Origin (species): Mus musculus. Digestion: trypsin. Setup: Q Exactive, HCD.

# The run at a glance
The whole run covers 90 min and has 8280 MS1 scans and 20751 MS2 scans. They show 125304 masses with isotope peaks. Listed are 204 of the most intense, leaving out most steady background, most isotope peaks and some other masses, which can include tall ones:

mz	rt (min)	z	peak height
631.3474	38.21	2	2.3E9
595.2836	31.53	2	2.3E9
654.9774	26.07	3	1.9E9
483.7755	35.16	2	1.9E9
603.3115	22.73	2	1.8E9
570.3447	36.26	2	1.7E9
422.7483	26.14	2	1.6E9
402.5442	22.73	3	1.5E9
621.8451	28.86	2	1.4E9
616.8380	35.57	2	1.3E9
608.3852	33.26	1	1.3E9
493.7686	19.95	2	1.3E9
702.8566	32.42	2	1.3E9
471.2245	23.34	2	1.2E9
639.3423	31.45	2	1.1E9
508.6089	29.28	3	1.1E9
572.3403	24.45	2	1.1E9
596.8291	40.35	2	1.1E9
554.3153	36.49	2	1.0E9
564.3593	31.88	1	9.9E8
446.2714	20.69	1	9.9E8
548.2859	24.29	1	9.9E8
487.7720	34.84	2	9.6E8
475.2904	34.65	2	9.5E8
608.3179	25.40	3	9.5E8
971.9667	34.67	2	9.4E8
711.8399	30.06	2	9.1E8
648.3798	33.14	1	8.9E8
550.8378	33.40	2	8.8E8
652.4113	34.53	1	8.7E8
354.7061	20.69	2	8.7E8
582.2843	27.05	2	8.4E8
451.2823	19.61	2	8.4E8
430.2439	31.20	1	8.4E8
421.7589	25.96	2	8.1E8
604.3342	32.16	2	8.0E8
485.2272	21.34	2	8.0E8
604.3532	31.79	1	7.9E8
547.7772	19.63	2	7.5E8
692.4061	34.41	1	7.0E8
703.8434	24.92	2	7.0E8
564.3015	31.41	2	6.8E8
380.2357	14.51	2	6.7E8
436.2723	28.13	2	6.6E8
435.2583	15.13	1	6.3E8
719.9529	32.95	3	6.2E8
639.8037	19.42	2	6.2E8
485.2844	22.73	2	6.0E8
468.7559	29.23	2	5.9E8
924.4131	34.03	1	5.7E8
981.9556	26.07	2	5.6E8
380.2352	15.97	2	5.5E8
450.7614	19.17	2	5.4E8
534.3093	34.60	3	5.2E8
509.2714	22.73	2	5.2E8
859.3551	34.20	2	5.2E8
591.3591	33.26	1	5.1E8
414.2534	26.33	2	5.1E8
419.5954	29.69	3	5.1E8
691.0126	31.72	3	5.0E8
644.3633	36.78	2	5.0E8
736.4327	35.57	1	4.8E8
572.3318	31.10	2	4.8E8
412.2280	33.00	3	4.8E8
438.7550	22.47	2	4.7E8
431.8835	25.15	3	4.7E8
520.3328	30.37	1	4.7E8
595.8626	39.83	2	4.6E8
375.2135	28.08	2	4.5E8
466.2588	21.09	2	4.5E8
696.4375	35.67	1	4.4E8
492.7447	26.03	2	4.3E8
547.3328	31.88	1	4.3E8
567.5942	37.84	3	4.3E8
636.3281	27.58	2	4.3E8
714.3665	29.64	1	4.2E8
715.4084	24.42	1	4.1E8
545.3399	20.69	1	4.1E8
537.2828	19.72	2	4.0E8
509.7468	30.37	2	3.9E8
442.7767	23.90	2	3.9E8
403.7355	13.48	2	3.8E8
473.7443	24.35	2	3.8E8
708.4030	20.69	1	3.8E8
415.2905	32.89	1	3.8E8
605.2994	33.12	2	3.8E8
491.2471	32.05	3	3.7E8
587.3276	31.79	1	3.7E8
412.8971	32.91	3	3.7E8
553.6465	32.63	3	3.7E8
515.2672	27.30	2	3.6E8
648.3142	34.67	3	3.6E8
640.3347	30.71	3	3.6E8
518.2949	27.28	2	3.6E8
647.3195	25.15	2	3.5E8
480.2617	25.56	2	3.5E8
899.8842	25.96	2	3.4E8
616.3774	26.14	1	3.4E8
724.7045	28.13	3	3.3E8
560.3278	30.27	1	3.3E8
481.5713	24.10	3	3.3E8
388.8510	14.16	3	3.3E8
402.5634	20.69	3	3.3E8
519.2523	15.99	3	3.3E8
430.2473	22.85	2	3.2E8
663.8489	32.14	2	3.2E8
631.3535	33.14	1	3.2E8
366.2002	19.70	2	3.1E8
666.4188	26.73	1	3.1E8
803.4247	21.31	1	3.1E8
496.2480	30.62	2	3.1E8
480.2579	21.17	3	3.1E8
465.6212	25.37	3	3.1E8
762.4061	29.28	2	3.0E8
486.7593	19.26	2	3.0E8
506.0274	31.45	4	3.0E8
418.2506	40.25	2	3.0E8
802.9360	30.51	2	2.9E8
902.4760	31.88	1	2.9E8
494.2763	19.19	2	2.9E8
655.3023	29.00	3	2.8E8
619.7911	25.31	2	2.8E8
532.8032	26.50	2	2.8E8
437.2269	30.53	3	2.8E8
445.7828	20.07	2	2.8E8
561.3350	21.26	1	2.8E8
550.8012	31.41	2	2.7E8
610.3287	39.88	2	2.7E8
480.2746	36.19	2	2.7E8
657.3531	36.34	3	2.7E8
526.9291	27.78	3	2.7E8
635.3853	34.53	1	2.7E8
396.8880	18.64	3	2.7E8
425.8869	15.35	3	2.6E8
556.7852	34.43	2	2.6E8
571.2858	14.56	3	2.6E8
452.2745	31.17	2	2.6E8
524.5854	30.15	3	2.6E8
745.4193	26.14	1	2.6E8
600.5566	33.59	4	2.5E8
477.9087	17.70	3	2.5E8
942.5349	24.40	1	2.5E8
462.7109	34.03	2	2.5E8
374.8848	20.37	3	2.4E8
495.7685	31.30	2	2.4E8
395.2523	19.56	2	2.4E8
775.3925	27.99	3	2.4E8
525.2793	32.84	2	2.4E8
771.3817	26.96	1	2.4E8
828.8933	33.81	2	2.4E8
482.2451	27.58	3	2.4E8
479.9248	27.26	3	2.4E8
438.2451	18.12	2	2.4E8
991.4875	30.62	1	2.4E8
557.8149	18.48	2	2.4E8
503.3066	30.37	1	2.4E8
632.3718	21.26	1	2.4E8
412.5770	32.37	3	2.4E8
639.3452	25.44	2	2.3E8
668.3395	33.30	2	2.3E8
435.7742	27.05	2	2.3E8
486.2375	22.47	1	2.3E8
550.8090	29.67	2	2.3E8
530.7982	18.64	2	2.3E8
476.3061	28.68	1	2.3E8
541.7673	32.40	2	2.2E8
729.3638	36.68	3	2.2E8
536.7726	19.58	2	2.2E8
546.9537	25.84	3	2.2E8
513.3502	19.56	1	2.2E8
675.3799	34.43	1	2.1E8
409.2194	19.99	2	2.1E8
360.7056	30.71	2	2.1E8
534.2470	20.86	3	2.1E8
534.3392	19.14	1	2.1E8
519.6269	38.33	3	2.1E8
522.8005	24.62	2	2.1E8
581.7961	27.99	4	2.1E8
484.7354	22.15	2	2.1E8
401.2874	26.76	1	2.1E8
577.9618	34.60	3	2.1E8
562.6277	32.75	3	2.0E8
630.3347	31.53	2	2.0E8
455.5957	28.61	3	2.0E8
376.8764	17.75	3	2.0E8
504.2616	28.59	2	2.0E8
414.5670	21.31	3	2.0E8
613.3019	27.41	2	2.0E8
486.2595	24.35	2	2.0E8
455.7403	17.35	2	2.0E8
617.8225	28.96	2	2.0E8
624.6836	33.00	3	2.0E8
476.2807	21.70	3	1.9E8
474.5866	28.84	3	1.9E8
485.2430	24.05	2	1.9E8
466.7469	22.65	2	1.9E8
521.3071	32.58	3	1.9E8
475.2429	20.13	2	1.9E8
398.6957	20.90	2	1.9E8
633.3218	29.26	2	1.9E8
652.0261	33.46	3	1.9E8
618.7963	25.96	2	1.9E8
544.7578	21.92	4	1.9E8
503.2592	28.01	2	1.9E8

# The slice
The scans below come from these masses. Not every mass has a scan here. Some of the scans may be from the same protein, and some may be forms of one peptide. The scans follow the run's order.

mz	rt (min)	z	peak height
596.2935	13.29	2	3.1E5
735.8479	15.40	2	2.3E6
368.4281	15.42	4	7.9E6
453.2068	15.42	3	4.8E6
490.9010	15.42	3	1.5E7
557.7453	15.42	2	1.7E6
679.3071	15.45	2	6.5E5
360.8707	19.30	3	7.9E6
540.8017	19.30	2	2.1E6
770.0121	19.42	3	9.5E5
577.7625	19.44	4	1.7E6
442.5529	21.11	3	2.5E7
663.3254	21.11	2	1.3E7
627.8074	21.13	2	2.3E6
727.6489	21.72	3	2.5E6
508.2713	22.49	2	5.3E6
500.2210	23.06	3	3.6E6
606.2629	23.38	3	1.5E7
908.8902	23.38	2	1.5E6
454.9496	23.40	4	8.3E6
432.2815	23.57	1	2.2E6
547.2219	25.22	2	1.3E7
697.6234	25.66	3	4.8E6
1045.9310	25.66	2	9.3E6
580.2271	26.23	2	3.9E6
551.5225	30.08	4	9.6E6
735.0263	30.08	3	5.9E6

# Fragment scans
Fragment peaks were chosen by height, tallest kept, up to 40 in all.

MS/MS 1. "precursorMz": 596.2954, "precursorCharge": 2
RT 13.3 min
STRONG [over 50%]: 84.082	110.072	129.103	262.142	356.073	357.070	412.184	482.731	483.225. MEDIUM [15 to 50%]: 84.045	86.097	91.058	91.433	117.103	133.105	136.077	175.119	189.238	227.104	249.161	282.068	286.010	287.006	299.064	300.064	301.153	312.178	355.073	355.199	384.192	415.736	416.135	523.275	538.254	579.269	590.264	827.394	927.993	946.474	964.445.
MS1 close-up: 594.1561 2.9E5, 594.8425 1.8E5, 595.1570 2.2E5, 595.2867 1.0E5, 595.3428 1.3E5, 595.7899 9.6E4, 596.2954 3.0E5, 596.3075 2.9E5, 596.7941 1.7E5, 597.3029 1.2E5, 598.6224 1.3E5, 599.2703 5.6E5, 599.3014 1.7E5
Ions assigned: -
Suggested sequence: unassigned

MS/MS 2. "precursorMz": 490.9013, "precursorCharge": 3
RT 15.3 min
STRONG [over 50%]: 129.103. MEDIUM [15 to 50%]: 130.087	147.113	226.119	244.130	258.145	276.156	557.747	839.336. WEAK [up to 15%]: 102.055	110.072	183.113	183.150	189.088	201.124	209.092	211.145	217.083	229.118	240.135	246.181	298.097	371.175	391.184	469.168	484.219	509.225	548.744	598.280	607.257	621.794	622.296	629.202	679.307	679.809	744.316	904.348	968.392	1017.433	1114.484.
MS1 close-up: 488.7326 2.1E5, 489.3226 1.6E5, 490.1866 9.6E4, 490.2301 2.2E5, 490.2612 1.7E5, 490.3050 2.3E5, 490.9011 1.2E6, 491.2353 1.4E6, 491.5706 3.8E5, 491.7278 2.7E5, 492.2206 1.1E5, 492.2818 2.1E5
Ions assigned: {"imm(E)": 102.06, "imm(H)": 110.07, "y1-H2O": 129.10, "y1-NH3": 130.09, "y1": 147.11, "internal PL-CO": 183.15, "internal SE-CO": 189.09, "a2": 201.12, "internal PL": 211.15, "internal SE": 217.08, "b2": 229.12, "internal DK": 244.13, "y2-H2O": 258.15, "y2": 276.16, "internal C(+57.02)H": 298.10, "internal PLC(+57.02)": 371.18, "y3": 391.18, "internal HSED": 469.17, "y8^2": 509.23, "y9-H2O^2": 548.74, "y9^2": 557.75, "b10^2": 598.28, "y5": 607.26, "y10^2": 621.79, "y10^2 isotope": 622.30, "y11^2": 679.31, "y11^2 isotope": 679.81, "y6": 744.32, "y7": 904.35, "y8": 1017.43, "y9": 1114.48}
Suggested sequence: IDKPLC(+57.02)HSEDEK (0.99)
Source protein: Stromal interaction molecule 1 (Stim1, P70302)

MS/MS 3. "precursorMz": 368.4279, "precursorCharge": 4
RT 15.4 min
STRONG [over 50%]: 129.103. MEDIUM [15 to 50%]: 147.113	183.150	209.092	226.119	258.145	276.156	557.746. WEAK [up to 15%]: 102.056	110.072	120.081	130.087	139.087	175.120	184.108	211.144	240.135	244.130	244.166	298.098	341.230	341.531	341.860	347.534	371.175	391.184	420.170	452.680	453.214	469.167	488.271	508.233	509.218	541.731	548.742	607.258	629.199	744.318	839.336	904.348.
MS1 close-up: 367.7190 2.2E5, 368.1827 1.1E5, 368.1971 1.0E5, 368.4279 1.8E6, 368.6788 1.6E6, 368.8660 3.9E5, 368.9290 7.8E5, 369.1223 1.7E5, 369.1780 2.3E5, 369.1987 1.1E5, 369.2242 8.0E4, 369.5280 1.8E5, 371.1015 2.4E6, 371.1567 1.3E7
The same neutral mass as scan 2, in a different charge state and at about the same time. Shared peaks include that scan's y1, y2, y3, y5, y6, y7, y8^2 and y9^2.
Ions assigned: {"imm(E)": 102.06, "imm(H)": 110.07, "y1-H2O": 129.10, "y1-NH3": 130.09, "y1": 147.11, "y2-H2O": 258.15, "y2": 276.16, "internal PLC(+57.02)": 371.18, "y3": 391.18, "y7^2": 452.68, "internal HSED": 469.17, "internal PLC(+57.02)H": 508.23, "y8^2": 509.22, "y9-H2O^2": 548.74, "y9^2": 557.75, "y5": 607.26, "y6": 744.32, "y7": 904.35}
Suggested sequence: IDKPLC(+57.02)HSEDEK (0.99)
Source protein: Stromal interaction molecule 1 (Stim1, P70302)

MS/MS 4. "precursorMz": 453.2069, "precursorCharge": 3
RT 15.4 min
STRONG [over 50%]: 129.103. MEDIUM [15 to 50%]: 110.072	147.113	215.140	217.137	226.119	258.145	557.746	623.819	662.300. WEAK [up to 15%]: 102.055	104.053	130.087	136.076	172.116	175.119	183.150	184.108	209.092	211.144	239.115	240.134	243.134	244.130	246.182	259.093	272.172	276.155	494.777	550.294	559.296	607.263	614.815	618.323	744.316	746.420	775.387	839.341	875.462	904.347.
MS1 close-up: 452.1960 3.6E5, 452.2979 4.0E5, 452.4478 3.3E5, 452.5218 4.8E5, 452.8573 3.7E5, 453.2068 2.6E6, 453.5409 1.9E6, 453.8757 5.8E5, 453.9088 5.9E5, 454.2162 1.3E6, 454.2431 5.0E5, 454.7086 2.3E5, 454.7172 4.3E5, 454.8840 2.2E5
Against scan 2, the neutral mass is about 113.08 Da lighter. The two peak together, so the shorter may have broken off the longer in the ion source. Shared peaks include scan 2's y1, y2, y5, y6, y7 and y9^2.
Ions assigned: {"imm(E)": 102.06, "imm(H)": 110.07, "y1-H2O": 129.10, "y1-NH3": 130.09, "y1": 147.11, "b2-H2O": 226.12, "b2": 244.13, "y2-H2O": 258.15, "y2": 276.16, "y9^2": 557.75, "y5": 607.26, "y6": 744.32, "y7": 904.35}
Suggested sequence: DKPLC(+57.02)HSEDEK (0.99)
Source protein: Stromal interaction molecule 1 (Stim1, P70302)

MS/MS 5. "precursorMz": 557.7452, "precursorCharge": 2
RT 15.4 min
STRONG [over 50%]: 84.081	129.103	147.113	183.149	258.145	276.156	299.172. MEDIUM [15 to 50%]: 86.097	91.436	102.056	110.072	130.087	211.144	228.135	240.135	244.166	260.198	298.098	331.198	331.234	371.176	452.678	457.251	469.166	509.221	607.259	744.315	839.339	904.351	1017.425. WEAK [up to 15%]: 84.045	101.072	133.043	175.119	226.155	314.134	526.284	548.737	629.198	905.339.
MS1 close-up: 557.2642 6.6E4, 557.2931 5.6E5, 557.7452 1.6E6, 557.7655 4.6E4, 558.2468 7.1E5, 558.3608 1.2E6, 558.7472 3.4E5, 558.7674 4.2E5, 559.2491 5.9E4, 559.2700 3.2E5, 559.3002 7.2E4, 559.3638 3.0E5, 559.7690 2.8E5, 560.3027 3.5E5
Against scan 4, this peptide measures about 243.12 Da lighter. The peaks in common include scan 4's y1, y2, y5, y6 and y7.
Ions assigned: {"imm(E-H2O)": 84.05, "imm(K-NH3)": 84.08, "imm(L/I)": 86.10, "imm(E)": 102.06, "imm(H)": 110.07, "y1-H2O": 129.10, "y1-NH3": 130.09, "imm(C(cam))": 133.04, "y1": 147.11, "a2": 183.15, "b2": 211.14, "y2-H2O": 258.15, "y2": 276.16, "internal C(+57.02)H": 298.10, "b3": 371.18, "y7^2": 452.68, "internal HSED": 469.17, "y8^2": 509.22, "p-H2O^2": 548.74, "y5": 607.26, "y6": 744.32, "b7": 839.34, "y7": 904.35, "y8": 1017.43}
Suggested sequence: PLC(+57.02)HSEDEK (0.99)
Source protein: Stromal interaction molecule 1 (Stim1, P70302)

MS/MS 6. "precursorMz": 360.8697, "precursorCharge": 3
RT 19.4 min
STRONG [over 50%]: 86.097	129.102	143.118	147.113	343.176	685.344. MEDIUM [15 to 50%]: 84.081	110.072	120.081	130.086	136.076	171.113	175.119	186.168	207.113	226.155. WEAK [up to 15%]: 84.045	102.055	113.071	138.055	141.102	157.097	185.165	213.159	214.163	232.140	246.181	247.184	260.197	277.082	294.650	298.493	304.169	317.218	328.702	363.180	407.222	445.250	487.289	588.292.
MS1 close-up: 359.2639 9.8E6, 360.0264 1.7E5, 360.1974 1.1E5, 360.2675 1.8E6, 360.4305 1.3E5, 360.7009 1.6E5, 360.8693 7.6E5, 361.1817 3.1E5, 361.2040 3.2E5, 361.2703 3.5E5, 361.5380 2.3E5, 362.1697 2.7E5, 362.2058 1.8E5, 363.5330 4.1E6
Ions assigned: {"imm(Q-NH3)": 84.05, "imm(K-NH3)": 84.08, "a2": 143.12, "b2": 171.11, "y1": 175.12, "y2": 232.14, "y5^2": 294.65, "y8^3": 304.17, "y6^2": 343.18, "y3": 363.18, "y7^2": 407.22, "y5": 588.29, "y6": 685.34}
Suggested sequence: VAPKPPQMGR (0.99)
Source protein: Stromal interaction molecule 1 (Stim1, P70302)

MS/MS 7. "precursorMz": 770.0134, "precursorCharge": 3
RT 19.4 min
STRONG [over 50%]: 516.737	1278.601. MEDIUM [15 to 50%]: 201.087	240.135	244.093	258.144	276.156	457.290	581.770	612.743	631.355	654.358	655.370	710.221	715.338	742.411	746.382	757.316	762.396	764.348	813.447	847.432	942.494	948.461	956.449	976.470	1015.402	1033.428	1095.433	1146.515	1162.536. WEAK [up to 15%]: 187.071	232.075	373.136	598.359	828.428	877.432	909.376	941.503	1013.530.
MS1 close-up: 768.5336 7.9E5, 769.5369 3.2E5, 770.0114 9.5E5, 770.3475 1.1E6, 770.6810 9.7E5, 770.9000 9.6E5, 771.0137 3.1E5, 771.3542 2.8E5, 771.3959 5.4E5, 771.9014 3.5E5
Ions assigned: {"internal GSI-H2O": 240.14, "internal GSI": 258.14, "y4": 457.29, "y11^2": 581.77, "y6": 631.36, "y7": 746.38, "b7-H2O": 757.32, "p-NH3^3": 764.35, "y8": 847.43, "y9": 976.47, "b10": 1033.43, "b11": 1146.52, "y11": 1162.54}
Suggested sequence: KAMAEEDNGSIGEETDSSPGRK (0.90)
Source protein: Stromal interaction molecule 1 (Stim1, P70302)

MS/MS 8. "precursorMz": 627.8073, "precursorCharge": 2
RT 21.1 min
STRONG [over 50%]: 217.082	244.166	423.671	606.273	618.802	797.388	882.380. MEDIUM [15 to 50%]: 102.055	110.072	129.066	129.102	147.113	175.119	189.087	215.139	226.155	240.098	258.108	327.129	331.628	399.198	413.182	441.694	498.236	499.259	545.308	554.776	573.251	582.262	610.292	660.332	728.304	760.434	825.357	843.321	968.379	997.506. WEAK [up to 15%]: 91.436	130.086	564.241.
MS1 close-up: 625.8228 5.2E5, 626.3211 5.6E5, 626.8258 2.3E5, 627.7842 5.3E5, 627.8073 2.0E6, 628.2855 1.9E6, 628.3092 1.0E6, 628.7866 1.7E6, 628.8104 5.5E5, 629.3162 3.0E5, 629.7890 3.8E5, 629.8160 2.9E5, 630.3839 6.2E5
Ions assigned: {"a1": 102.06, "imm(H)": 110.07, "y1": 175.12, "b2-H2O": 240.10, "b2": 258.11, "b3-H2O": 327.13, "y6^2": 399.20, "y8^2": 499.26, "y4": 545.31, "y9-NH3^2": 554.78, "p-H2O^2": 618.80, "y5": 660.33, "y6": 797.39, "y8": 997.51}
Suggested sequence: EQSLHDLQER (0.99)
Source protein: Stromal interaction molecule 1 (Stim1, P70302)

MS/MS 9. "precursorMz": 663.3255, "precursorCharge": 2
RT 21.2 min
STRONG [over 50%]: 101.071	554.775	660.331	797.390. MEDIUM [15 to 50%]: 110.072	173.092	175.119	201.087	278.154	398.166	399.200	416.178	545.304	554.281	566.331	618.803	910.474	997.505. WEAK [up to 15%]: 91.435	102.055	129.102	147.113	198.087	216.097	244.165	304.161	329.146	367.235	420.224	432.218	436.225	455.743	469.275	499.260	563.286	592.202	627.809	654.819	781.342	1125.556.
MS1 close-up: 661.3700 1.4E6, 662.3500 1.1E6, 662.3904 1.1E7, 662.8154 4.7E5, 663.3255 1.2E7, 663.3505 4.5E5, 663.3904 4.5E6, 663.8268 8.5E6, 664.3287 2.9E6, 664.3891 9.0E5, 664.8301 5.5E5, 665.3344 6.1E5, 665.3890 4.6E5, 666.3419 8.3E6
Against scan 8, this peptide measures about 71.04 Da heavier. The two peak together, so the shorter may have broken off the longer in the ion source. Shared peaks include that scan's y1, y4, y5, y6, y6^2, y8 and y8^2. Shifted by that mass: that scan's b2 to 329.15 (b3 here).
Ions assigned: {"imm(Q)": 101.07, "imm(E)": 102.06, "imm(H)": 110.07, "a2": 173.09, "y1": 175.12, "internal QS-H2O": 198.09, "b2": 201.09, "internal QS": 216.10, "y2": 304.16, "b3": 329.15, "b4-H2O": 398.17, "y6^2": 399.20, "b4": 416.18, "y3": 432.22, "y7^2": 455.74, "y8^2": 499.26, "y4": 545.30, "y9-H2O^2": 554.28, "y9-NH3^2": 554.78, "y9^2": 563.29, "y10-H2O^2": 618.80, "y10^2": 627.81, "p-NH3^2": 654.82, "y5": 660.33, "b7": 781.34, "y6": 797.39, "y7": 910.47, "y8": 997.51, "y9": 1125.56}
Suggested sequence: AEQSLHDLQER (0.99)
Source protein: Stromal interaction molecule 1 (Stim1, P70302)

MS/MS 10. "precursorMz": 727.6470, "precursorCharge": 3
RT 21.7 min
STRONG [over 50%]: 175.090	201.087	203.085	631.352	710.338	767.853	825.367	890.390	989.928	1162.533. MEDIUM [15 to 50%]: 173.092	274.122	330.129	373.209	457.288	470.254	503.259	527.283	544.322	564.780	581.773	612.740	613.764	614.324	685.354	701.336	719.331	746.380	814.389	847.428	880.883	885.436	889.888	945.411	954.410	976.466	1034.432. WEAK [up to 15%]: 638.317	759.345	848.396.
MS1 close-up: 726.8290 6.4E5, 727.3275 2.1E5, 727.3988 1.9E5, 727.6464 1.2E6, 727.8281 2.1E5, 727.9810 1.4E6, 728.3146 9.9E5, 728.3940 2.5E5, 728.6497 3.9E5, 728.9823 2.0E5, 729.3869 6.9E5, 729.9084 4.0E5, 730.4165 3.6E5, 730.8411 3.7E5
Relative to scan 7, the neutral mass is about 127.10 Da lighter. Recurring here: scan 7's y4, y6, y7, y8, y9, y11 and y11^2.
Ions assigned: {"internal AE-CO": 173.09, "a2": 175.09, "internal AE": 201.09, "b2": 203.09, "b3": 274.12, "internal AEE": 330.13, "y4": 457.29, "y5": 544.32, "y11^2": 581.77, "y6-NH3": 614.32, "y6": 631.35, "y12^2": 638.32, "y14-H2O^2": 701.34, "y14^2": 710.34, "y7": 746.38, "y15-NH3^2": 759.35, "y15^2": 767.85, "y16^2": 825.37, "y8": 847.43, "y17-H2O^2": 880.88, "y17^2": 889.89, "y17^2 isotope": 890.39, "y18-H2O^2": 945.41, "y18^2": 954.41, "y9": 976.47, "y19^2": 989.93, "y11": 1162.53}
Suggested sequence: AMAEEDN(+0.98)GSIGEETDSSPGRK (0.99)
Source protein: Stromal interaction molecule 1 (Stim1, P70302)

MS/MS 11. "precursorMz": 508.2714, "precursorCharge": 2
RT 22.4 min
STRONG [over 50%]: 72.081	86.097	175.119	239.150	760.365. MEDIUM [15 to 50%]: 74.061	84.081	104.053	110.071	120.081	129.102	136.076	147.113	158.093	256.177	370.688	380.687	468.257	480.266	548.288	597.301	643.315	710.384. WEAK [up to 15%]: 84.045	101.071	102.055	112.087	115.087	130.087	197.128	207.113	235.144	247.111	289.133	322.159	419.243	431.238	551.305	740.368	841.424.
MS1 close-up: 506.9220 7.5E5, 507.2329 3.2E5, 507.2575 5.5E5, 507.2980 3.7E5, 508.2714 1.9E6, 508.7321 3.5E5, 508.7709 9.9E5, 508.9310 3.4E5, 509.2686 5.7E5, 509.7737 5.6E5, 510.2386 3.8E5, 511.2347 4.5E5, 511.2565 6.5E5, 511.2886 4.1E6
Ions assigned: {"imm(V)": 72.08, "imm(E-H2O)": 84.05, "imm(L/I)": 86.10, "imm(E)": 102.06, "imm(M)": 104.05, "imm(R-NH3)": 112.09, "y1-NH3": 158.09, "y1": 175.12, "b2-NH3": 239.15, "b2": 256.18, "y2-NH3": 289.13, "y6^2": 380.69, "y3": 419.24, "b4": 468.26, "y4": 548.29, "b5": 597.30, "b6": 710.38, "y6": 760.37, "b7": 841.42}
Suggested sequence: VRPDEIMR (0.99)
Source protein: Nucleolar transcription factor 1 (Ubtf, A2AWT7)

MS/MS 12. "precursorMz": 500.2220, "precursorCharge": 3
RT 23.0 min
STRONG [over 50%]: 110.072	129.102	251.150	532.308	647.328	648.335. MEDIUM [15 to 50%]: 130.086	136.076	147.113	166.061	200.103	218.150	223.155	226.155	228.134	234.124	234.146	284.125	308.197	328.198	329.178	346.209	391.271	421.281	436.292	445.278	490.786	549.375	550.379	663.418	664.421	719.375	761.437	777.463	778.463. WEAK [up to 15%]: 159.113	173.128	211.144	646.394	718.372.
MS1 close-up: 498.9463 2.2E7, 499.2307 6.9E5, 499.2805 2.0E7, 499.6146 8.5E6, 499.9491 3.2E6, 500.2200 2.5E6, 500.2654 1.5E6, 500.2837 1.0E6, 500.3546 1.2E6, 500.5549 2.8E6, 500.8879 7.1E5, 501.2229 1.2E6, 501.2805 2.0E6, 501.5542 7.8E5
Ions assigned: -
Suggested sequence: unassigned
A peptide near this m/z would explain some peaks: KPPLLNNADSVQAK (3+, m/z 498.95): y1 147.11, y2 218.15, b2 226.16, y3 346.21, b4 436.29, y4 445.28, y5 532.31, b5 549.38, b6 663.42, y7 718.37, b7 777.46

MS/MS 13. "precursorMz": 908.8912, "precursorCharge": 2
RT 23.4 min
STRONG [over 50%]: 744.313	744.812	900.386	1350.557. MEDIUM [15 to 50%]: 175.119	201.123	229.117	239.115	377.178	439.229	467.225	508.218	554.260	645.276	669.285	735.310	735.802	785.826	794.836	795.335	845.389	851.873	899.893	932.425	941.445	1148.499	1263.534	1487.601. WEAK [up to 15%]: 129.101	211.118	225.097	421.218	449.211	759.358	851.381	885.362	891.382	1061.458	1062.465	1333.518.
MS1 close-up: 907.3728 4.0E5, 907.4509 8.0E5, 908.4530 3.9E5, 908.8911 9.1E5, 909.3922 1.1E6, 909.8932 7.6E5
Ions assigned: {"y1": 175.12, "a2": 201.12, "internal TH-CO": 211.12, "internal HS": 225.10, "b2": 229.12, "internal TH": 239.12, "y3": 377.18, "a4": 439.23, "b4-H2O": 449.21, "b4": 467.23, "y4": 508.22, "b5": 554.26, "y5": 645.28, "b6": 669.29, "y13-H2O^2": 735.31, "y13-NH3^2": 735.80, "y13^2": 744.31, "y13^2 isotope": 744.81, "y14-H2O^2": 785.83, "y14^2": 794.84, "y14^2 isotope": 795.34, "y7": 845.39, "y15^2": 851.38, "b8": 885.36, "p-H2O^2": 899.89, "p-NH3^2": 900.39, "y8": 932.43, "y9": 1061.46, "y9 isotope": 1062.47, "y10": 1148.50, "y11": 1263.53, "y12-NH3": 1333.52, "y12": 1350.56, "y13": 1487.60}
Suggested sequence: DLTHSDSESSLHMSDR (0.99)
Source protein: Stromal interaction molecule 1 (Stim1, P70302)

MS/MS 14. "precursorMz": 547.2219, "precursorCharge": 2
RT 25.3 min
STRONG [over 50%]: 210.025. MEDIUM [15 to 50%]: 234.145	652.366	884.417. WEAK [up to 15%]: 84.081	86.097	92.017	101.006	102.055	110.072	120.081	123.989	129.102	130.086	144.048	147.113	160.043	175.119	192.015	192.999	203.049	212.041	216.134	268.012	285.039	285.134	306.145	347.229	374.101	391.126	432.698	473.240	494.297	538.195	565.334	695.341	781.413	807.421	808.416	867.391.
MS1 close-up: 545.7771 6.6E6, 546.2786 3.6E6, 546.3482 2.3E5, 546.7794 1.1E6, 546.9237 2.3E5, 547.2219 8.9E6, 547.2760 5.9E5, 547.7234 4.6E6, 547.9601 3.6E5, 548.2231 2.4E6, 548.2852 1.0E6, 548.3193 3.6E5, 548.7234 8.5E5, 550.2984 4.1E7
Ions assigned: -
Suggested sequence: no confident match

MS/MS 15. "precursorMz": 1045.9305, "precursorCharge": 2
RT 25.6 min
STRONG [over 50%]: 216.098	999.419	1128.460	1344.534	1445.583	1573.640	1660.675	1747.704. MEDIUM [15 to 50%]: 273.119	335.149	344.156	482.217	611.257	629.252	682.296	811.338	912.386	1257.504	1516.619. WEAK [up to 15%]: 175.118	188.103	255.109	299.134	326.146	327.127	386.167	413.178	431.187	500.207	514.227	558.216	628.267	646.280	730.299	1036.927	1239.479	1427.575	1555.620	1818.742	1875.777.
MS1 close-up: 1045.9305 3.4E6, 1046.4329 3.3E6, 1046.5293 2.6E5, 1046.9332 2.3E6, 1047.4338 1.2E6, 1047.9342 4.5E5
Ions assigned: {"y1": 175.12, "a2": 188.10, "b2": 216.10, "b3-H2O": 255.11, "b3": 273.12, "b4-H2O": 326.15, "b4-NH3": 327.13, "y2": 335.15, "b4": 344.16, "b5-H2O": 413.18, "b5": 431.19, "y3": 482.22, "b6-H2O": 500.21, "b7-NH3": 558.22, "y4": 611.26, "b8-H2O": 628.27, "y10^2": 629.25, "b8": 646.28, "y5": 682.30, "b9-NH3": 730.30, "y6": 811.34, "y7": 912.39, "y8": 999.42, "p-H2O^2": 1036.93, "y9": 1128.46, "y10": 1257.50, "y11": 1344.53, "y12-H2O": 1427.58, "y12": 1445.58, "y13": 1516.62, "y14-H2O": 1555.62, "y14": 1573.64, "y15": 1660.68, "y16": 1747.70, "y17": 1818.74, "y18": 1875.78}
Suggested sequence: NTGASSGATSEESTEAEFC(+57.02)R (0.99)
Source protein: Stromal interaction molecule 1 (Stim1, P70302)

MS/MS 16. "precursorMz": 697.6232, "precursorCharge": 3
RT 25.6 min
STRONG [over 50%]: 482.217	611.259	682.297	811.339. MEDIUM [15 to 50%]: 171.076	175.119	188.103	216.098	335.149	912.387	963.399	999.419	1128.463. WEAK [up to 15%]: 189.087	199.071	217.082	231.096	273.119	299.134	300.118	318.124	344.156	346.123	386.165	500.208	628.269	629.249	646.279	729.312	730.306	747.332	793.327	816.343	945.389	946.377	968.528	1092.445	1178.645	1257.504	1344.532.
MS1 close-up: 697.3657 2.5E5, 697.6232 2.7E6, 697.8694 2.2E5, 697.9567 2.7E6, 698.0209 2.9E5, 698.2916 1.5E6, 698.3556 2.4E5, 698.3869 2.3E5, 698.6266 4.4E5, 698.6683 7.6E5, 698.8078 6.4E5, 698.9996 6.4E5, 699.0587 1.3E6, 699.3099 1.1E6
Same neutral mass as scan 15, at another charge and at about the same time. Shared peaks include scan 15's y5, y6, y7, y8, y9, y10, y10^2 and y11.
Ions assigned: {"internal TS-H2O": 171.08, "y1": 175.12, "a2": 188.10, "internal TS": 189.09, "b2-NH3": 199.07, "b2": 216.10, "internal SE": 217.08, "internal TE": 231.10, "b3": 273.12, "y2-NH3": 318.12, "y2": 335.15, "b4": 344.16, "internal SEE": 346.12, "y3": 482.22, "y8^2": 500.21, "y4": 611.26, "b8-H2O": 628.27, "y10^2": 629.25, "b8": 646.28, "y5": 682.30, "b9-H2O": 729.31, "b9-NH3": 730.31, "b9": 747.33, "y6-H2O": 793.33, "y6": 811.34, "b10-H2O": 816.34, "y7": 912.39, "b11-H2O": 945.39, "b11-NH3": 946.38, "b11": 963.40, "y8": 999.42, "b12": 1092.45, "y9": 1128.46, "y10": 1257.50, "y11": 1344.53}
Suggested sequence: NTGASSGATSEESTEAEFC(+57.02)R (0.98)
Source protein: Stromal interaction molecule 1 (Stim1, P70302)

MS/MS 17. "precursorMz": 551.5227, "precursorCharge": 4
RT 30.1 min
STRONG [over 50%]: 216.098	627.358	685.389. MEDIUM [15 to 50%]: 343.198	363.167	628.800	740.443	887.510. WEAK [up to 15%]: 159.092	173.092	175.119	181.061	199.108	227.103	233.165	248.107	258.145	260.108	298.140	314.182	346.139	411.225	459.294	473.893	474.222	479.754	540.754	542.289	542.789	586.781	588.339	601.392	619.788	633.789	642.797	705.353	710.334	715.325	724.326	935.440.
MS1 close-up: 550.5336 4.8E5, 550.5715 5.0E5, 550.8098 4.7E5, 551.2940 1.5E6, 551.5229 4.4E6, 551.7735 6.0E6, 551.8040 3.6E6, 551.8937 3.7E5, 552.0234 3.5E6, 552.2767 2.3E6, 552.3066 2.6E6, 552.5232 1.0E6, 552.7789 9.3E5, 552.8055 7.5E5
Ions assigned: {"imm(W)": 159.09, "a2": 173.09, "y2-NH3": 258.15, "internal APE": 298.14, "y6^2": 343.20, "internal PEAL": 411.23, "y4": 459.29, "b10-H2O^2": 540.75, "y5": 588.34, "b11-H2O^2": 633.79, "b11^2": 642.80, "y6": 685.39, "b12-H2O^2": 715.33, "b12^2": 724.33}
Suggested sequence: AEKELESHSSWYAPEALQK (0.90)
Source protein: Stromal interaction molecule 1 (Stim1, P70302)
Likely also present: SQFLPINQR (2+, m/z 551.80): y1 175.12, b2 216.10, b3 363.17, y5 627.36, y6 740.44, y7 887.51

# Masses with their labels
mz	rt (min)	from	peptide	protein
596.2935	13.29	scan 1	unlabelled	-
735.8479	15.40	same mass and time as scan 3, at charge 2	IDKPLC(+57.02)HSEDEK	Stim1
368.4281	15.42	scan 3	IDKPLC(+57.02)HSEDEK	Stim1
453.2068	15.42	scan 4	DKPLC(+57.02)HSEDEK	Stim1
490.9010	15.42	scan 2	IDKPLC(+57.02)HSEDEK	Stim1
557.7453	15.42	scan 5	PLC(+57.02)HSEDEK	Stim1
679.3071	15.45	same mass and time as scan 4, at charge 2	DKPLC(+57.02)HSEDEK	Stim1
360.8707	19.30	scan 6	VAPKPPQMGR	Stim1
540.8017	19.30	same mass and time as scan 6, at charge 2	VAPKPPQMGR	Stim1
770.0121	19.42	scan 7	KAMAEEDNGSIGEETDSSPGRK	Stim1
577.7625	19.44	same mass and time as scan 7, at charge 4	KAMAEEDNGSIGEETDSSPGRK	Stim1
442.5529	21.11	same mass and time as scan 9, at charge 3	AEQSLHDLQER	Stim1
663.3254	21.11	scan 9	AEQSLHDLQER	Stim1
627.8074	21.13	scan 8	EQSLHDLQER	Stim1
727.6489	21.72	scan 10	AMAEEDN(+0.98)GSIGEETDSSPGRK	Stim1
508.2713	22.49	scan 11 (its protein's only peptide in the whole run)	VRPDEIMR	Ubtf (rests on one peptide)
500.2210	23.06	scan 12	unlabelled	-
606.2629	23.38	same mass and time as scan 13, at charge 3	DLTHSDSESSLHMSDR	Stim1
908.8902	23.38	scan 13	DLTHSDSESSLHMSDR	Stim1
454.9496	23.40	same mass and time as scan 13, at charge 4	DLTHSDSESSLHMSDR	Stim1
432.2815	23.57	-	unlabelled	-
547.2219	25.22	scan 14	unlabelled	-
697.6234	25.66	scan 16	NTGASSGATSEESTEAEFC(+57.02)R	Stim1
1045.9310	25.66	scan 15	NTGASSGATSEESTEAEFC(+57.02)R	Stim1
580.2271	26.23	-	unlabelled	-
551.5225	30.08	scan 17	AEKELESHSSWYAPEALQK	Stim1
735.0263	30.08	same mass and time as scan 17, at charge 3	AEKELESHSSWYAPEALQK	Stim1

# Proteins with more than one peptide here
- Scans 2, 3, 4, 5, 6, 7, 8, 9, 10, 13, 15, 16 and 17: 11 peptides of Stromal interaction molecule 1 (Stim1, P70302). These scans cover residues 31-62, 254-264, 331-349, 515-530, 533-542 and 651-672 of its 685 residues.